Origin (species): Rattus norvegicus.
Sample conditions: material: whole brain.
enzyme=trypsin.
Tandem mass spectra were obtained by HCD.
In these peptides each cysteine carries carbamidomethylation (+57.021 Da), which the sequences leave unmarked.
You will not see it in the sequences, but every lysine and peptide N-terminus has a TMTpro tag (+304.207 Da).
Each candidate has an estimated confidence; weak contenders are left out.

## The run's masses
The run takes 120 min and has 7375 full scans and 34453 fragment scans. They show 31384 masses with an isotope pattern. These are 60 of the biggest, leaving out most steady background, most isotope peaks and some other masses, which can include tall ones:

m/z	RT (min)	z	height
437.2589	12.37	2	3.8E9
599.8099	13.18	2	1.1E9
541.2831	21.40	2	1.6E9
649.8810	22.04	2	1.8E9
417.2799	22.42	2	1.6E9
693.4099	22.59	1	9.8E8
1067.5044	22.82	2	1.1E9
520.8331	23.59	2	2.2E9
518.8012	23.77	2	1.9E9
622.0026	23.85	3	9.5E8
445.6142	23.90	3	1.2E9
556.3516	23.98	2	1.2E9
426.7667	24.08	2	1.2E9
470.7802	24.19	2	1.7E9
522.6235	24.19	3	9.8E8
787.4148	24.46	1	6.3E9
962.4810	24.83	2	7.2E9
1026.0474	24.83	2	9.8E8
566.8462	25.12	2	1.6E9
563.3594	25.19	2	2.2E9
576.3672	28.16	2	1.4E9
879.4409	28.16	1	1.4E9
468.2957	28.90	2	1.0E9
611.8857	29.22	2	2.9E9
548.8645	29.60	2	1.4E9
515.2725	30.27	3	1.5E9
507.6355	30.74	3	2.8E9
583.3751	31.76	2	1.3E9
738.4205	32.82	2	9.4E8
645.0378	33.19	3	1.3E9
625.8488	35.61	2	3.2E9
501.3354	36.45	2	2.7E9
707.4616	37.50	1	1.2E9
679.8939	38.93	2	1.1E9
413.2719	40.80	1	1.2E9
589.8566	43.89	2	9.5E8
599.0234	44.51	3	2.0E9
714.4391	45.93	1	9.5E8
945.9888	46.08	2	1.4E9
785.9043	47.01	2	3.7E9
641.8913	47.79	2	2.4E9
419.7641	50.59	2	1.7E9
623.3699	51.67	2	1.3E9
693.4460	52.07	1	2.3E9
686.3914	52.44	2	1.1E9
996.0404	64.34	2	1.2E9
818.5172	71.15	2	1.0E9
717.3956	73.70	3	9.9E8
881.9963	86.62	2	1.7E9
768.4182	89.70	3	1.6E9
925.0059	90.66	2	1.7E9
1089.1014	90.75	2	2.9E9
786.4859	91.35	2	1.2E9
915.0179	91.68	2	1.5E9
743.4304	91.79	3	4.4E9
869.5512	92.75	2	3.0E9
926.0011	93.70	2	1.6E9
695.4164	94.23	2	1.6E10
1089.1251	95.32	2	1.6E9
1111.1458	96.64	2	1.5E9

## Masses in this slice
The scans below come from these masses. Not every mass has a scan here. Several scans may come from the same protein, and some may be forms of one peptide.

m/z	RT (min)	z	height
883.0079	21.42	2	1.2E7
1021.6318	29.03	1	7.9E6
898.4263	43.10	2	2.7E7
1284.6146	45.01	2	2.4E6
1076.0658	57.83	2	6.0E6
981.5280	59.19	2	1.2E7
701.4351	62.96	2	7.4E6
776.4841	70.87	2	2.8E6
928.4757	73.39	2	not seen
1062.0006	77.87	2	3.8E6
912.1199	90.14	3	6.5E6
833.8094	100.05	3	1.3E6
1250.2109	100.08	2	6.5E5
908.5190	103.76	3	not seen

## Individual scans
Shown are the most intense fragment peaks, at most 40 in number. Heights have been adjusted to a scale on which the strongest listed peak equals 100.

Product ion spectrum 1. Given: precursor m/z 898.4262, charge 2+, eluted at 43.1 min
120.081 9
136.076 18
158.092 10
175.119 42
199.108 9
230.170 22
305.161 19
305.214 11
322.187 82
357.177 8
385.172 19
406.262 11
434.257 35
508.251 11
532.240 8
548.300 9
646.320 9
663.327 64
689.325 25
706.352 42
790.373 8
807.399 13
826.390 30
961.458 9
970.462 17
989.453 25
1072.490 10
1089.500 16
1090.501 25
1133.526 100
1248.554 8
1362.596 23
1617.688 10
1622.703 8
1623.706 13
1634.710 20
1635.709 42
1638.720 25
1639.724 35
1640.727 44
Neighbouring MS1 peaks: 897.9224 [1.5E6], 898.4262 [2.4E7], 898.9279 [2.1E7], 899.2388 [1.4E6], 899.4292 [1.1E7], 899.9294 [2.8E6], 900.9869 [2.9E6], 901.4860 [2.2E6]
Candidates:
- ENDYYTPTGEFR, probability 0.99
Source protein: Dolichyl-diphosphooligosaccharide--protein glycosyltransferase subunit STT3A (Stt3a, A0A8I6AND0)
Interpreted peaks:
175.119,y1
322.187,y2
508.251,y4
706.352,y6
807.399,y7
970.462,y8
1133.526,y9
1248.554,y10
1362.596,y11
434.257,b1
548.300,b2
663.327,b3
826.390,b4
989.453,b5
1090.501,b6
158.092,y1-NH3
305.161,y2-NH3
689.325,y6-NH3
790.373,y7-NH3
1072.490,b6-H2O
406.262,a1
961.458,a5
199.108,int. TP
357.177,int. TPTG
385.172,int. PTGE
532.240,int. PTGEF
120.081,F immonium
136.076,Y immonium
305.214,whole tag

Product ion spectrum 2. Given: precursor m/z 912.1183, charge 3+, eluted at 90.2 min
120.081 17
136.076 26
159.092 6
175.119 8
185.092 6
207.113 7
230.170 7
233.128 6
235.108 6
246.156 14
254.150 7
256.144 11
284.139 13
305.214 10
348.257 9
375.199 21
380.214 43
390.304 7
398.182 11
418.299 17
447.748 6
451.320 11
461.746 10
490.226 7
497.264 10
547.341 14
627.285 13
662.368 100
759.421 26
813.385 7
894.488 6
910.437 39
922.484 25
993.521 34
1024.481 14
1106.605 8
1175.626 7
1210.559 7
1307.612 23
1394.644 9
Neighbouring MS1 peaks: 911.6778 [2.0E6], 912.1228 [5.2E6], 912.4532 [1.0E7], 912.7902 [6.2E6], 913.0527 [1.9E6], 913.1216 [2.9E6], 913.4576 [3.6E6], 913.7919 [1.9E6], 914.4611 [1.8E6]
Candidates:
- IEDPYAISFSPWNPSVHDEAR, probability 0.99
Source protein: AKT-interacting protein (Aktip, Q5FVH4)
Interpreted peaks:
175.119,y1
246.156,y2
375.199,y3
490.226,y4
627.285,y5
813.385,y7
910.437,y8
1024.481,y9
1210.559,y10
1307.612,y11
1394.644,y12
418.299,b1
547.341,b2
662.368,b3
759.421,b4
922.484,b5
993.521,b6
1106.605,b7
1175.626,b8-H2O
390.304,a1
894.488,a5
185.092,int. SP
207.113,int. YA-CO
235.108,int. YA
256.144,int. PW-CO
284.139,int. PW
398.182,int. PWN
120.081,F immonium
136.076,Y immonium
159.092,W immonium
305.214,whole tag

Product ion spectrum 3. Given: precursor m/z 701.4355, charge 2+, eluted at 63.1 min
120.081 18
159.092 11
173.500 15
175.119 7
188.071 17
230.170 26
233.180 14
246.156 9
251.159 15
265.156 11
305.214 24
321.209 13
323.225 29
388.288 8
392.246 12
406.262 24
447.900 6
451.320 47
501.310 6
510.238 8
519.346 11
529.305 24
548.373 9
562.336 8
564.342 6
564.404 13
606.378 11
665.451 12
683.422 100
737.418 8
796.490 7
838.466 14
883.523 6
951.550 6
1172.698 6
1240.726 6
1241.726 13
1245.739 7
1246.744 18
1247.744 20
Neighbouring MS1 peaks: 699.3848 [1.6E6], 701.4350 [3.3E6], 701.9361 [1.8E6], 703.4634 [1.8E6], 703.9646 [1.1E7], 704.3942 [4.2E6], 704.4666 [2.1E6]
Candidates:
- TLSMTLK, probability 0.99
Source protein: Vacuolar protein sorting-associated protein 52 homolog (Vps52, O55166)
Interpreted peaks:
451.320,y1
564.404,y2
665.451,y3
796.490,y4
883.523,y5
406.262,b1
519.346,b2
606.378,b3
737.418,b4
838.466,b5
951.550,b6
305.214,whole tag

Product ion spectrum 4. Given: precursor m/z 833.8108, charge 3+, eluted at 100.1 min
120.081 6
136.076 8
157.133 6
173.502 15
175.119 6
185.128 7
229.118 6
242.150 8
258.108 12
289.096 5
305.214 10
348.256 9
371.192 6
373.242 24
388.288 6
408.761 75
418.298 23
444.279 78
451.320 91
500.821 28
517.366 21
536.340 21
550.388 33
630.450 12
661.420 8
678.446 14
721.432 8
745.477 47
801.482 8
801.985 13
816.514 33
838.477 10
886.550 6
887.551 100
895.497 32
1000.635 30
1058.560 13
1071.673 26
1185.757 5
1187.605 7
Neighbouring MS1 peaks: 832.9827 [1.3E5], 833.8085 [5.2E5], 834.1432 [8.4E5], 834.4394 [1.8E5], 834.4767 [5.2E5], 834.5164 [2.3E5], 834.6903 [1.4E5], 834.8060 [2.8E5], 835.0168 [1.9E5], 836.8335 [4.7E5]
Candidates:
- LVLDAALALQEYGCQVK, probability 0.99
Source protein: Alpha-1,3/1,6-mannosyltransferase ALG2 (Alg2, A6KJG8)
Interpreted peaks:
451.320,y1
550.388,y2
678.446,y3
838.477,y4
895.497,y5
1058.560,y6
1187.605,y7
418.298,b1
517.366,b2
630.450,b3
745.477,b4
816.514,b5
887.551,b6
1000.635,b7
1071.673,b8
661.420,y3-NH3
157.133,int. AL-CO
185.128,int. AL
229.118,int. LD
242.150,int. LQ
258.108,int. QE
289.096,int. CQ
371.192,int. LQE
136.076,Y immonium
305.214,whole tag

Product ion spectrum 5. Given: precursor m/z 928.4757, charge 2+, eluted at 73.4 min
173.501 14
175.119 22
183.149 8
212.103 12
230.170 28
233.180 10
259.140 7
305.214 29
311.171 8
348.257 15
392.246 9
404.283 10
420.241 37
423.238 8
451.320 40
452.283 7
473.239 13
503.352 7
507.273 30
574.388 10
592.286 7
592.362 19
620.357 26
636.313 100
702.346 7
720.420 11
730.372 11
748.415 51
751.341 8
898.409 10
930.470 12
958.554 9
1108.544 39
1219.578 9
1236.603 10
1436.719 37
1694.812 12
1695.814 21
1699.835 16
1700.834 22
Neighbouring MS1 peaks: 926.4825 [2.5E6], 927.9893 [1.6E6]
Candidates:
- DSIQPLFDTQMTR, probability 0.90
Source protein: Cullin-9 (Cul9, A0A0G2K652)
Interpreted peaks:
175.119,y1
636.313,y5
751.341,y6
898.409,y7
1108.544,y9
1236.603,y10
1436.719,y12
420.241,b1
507.273,b2
620.357,b3
748.415,b4
958.554,b6
259.140,y2-NH3
1219.578,y10-NH3
392.246,a1
592.362,a3
720.420,a4
452.283,int. IQPL
473.239,int. PLFD
702.346,int. PLFDTQ
305.214,whole tag

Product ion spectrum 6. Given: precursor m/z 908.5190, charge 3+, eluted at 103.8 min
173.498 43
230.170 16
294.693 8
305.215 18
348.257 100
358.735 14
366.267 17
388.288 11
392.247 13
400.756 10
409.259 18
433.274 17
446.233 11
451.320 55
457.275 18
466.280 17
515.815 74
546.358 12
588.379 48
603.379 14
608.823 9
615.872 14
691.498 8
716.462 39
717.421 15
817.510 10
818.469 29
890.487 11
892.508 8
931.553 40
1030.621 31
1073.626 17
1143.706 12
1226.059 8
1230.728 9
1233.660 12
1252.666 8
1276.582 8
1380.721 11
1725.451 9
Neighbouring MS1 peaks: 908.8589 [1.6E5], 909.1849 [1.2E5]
Candidates:
- QLGITNVLSLFCAALTEHK, probability 0.99
Source protein: SET binding factor 1 (Sbf1, M0RAP5)
Interpreted peaks:
451.320,y1
588.379,y2
294.693,y2++
717.421,y3
818.469,y4
466.280,y5++
1073.626,y7
1233.660,y8
1380.721,y9
433.274,b1
546.358,b2
603.379,b3
716.462,b4
817.510,b5
931.553,b6
1030.621,b7
1143.706,b8
1230.728,b9
457.275,y5-H2O++
608.823,y8-NH3++
305.215,whole tag

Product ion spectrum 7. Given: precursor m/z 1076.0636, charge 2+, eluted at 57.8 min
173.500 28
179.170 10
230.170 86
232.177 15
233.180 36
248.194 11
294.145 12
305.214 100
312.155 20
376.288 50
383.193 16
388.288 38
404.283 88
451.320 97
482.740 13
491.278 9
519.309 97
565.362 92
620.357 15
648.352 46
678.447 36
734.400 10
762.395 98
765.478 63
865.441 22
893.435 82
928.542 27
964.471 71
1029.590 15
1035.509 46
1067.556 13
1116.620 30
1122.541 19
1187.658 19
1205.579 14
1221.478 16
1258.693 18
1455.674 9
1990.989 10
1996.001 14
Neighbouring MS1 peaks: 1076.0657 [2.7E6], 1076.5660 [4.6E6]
Candidates:
- VDENMAASTYSLNK, probability 0.99
Source protein: Protein TANC2 (Tanc2, A0A8L2R2A4)
Interpreted peaks:
451.320,y1
565.362,y2
678.447,y3
765.478,y4
928.542,y5
1029.590,y6
1116.620,y7
1187.658,y8
1258.693,y9
404.283,b1
519.309,b2
648.352,b3
762.395,b4
893.435,b5
964.471,b6
1035.509,b7
1122.541,b8
1205.579,b9-H2O
1455.674,b11-H2O
376.288,a1
620.357,a3
734.400,a4
865.441,a5
1067.556,p-NH3++
305.214,whole tag

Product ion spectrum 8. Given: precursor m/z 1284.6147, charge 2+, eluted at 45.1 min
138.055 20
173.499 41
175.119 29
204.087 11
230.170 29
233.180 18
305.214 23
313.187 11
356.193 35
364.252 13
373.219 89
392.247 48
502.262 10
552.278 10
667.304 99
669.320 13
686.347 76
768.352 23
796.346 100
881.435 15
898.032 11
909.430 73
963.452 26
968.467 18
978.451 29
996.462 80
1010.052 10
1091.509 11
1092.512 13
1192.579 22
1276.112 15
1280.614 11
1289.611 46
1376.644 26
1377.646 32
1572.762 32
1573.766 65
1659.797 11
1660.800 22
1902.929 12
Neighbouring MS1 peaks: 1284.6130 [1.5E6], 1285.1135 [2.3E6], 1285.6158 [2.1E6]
Candidates:
- SCDELSPVSPTQGGYPSEPTR, probability 0.99
Source protein: Protein TANC2 (Tanc2, A0A8L2R2A4)
Interpreted peaks:
175.119,y1
373.219,y3
502.262,y4
686.347,y6
963.452,y9
1091.509,y10
1289.611,y12
1572.762,y15
1659.797,y16
392.247,b1
552.278,b2
667.304,b3
796.346,b4
909.430,b5
996.462,b6
1192.579,b8
356.193,y3-NH3
669.320,y6-NH3
978.451,b6-H2O
364.252,a1
768.352,a4
881.435,a5
968.467,a6
305.214,whole tag
1092.512,y10 isotope
1660.800,y16 isotope

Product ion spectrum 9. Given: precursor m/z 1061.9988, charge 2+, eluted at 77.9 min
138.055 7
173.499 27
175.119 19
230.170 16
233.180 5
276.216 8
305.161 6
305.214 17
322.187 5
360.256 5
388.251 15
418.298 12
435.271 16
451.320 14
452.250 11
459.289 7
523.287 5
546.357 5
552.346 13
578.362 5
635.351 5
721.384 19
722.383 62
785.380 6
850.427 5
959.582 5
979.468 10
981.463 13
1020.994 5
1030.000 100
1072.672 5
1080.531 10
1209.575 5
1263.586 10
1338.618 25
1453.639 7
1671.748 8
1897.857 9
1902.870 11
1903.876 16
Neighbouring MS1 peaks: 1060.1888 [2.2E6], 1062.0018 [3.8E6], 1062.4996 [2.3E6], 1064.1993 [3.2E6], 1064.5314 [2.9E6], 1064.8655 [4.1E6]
Candidates:
- M[Oxidation]AFDEEVGSDSAELFR, probability 0.99
Source protein: SET binding factor 1 (Sbf1, M0RAP5)
Interpreted peaks:
175.119,y1
322.187,y2
435.271,y3
635.351,y5
722.383,y6
981.463,y9
1080.531,y10
1209.575,y11
1338.618,y12
1453.639,y13
1671.748,y15
452.250,b1
523.287,b2
785.380,b4
305.161,y2-NH3
459.289,b2-CH4SO
721.384,b4-CH4SO
850.427,b5-CH4SO
979.468,b6-CH4SO
1030.000,p-CH4SO++
305.214,whole tag

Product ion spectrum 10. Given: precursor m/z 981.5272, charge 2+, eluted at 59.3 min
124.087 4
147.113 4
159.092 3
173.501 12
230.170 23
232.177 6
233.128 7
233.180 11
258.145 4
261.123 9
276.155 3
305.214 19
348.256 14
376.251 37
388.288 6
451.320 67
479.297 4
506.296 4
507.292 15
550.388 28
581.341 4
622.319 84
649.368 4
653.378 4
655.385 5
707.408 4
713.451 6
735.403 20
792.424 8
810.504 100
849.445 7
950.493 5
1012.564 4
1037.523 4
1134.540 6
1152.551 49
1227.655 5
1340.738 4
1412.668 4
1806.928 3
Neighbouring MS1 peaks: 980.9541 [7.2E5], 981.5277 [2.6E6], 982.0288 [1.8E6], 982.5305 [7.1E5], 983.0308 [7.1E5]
Candidates:
- AMDIGGTSDPYVK, probability 0.99
Source protein: Synaptotagmin-7 (Syt7, Q62747)
Interpreted peaks:
451.320,y1
550.388,y2
713.451,y3
810.504,y4
1012.564,y6
1227.655,y9
1340.738,y10
376.251,b1
507.292,b2
622.319,b3
735.403,b4
792.424,b5
849.445,b6
950.493,b7
1037.523,b8
1152.551,b9
1412.668,b11
1134.540,b9-H2O
348.256,a1
479.297,a2
707.408,a4
233.128,int. PY-CO
261.123,int. PY
305.214,whole tag

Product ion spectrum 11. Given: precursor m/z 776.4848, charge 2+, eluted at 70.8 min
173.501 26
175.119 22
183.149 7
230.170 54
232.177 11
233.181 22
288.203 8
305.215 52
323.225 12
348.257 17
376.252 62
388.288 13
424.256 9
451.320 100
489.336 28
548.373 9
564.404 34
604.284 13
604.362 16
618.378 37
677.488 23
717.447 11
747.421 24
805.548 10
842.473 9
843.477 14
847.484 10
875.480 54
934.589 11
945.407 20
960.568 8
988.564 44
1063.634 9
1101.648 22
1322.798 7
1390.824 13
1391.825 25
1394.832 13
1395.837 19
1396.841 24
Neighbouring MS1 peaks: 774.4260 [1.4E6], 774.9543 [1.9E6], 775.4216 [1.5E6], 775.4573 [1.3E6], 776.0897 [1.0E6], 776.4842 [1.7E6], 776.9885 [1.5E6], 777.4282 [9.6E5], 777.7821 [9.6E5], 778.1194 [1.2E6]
Candidates:
- ALEEQLLK, probability 0.99
Source protein: Cysteine-rich hydrophobic domain 2 (Chic2, A0A8I6A1Z0)
Interpreted peaks:
451.320,y1
564.404,y2
677.488,y3
805.548,y4
934.589,y5
1063.634,y6
376.252,b1
489.336,b2
618.378,b3
747.421,b4
875.480,b5
988.564,b6
1101.648,b7
348.257,a1
847.484,a5
960.568,a6
305.215,whole tag

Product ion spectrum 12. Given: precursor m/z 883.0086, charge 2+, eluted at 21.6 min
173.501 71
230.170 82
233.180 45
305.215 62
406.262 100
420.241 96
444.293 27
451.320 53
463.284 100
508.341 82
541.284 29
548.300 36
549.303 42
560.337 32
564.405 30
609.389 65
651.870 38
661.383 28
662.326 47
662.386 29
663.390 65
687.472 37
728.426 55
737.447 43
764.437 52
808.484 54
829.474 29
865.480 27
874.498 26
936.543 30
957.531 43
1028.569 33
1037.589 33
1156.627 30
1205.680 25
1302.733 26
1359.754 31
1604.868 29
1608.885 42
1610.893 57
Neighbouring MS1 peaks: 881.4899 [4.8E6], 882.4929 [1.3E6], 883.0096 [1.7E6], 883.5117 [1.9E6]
Candidates:
- TGPPATQAQTGK, probability 0.99
Source protein: Treacher Collins Franceschetti syndrome 1, homolog (Predicted), isoform CRA_a (Tcof1_predicted, A6IXE0)
Interpreted peaks:
451.320,y1
508.341,y2
609.389,y3
737.447,y4
808.484,y5
936.543,y6
1037.589,y7
1205.680,y9
1302.733,y10
651.870,y10++
1359.754,y11
406.262,b1
463.284,b2
560.337,b3
728.426,b5
829.474,b6
957.531,b7
1028.569,b8
1156.627,b9
874.498,p-NH3++
305.215,whole tag

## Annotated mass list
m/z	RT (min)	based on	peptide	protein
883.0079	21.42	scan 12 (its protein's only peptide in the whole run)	TGPPATQAQTGK	Treacher Collins Franceschetti syndrome 1, homolog (Predicted), isoform CRA_a (A6IXE0) (rests on one peptide)
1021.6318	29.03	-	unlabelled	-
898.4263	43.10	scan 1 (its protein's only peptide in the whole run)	ENDYYTPTGEFR	Stt3a (rests on one peptide)
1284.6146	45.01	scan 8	SCDELSPVSPTQGGYPSEPTR	Tanc2
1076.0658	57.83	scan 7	VDENMAASTYSLNK	Tanc2
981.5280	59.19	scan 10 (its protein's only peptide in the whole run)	AMDIGGTSDPYVK	Syt7 (rests on one peptide)
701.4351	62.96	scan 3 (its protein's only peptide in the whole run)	TLSMTLK	Vps52 (rests on one peptide)
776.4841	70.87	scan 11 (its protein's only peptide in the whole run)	ALEEQLLK	Chic2 (rests on one peptide)
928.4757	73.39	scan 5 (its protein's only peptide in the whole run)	DSIQPLFDTQMTR	Cul9 (rests on one peptide)
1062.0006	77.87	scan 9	M[Oxidation]AFDEEVGSDSAELFR	Sbf1
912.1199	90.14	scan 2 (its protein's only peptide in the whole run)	IEDPYAISFSPWNPSVHDEAR	Aktip (rests on one peptide)
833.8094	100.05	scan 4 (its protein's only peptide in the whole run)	LVLDAALALQEYGCQVK	Alg2 (rests on one peptide)
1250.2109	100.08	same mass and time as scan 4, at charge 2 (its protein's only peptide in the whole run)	LVLDAALALQEYGCQVK	Alg2 (rests on one peptide)
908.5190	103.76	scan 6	QLGITNVLSLFCAALTEHK	Sbf1

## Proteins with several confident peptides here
- Scans 6 and 9: 2 peptides of SET binding factor 1 (Sbf1, M0RAP5). These scans cover residues 217-235 and 993-1008 of its 1893 residues.
- Scans 7 and 8: 2 peptides of Protein TANC2 (Tanc2, A0A8L2R2A4). These scans cover residues 302-315 and 1905-1925 of its 2076 residues.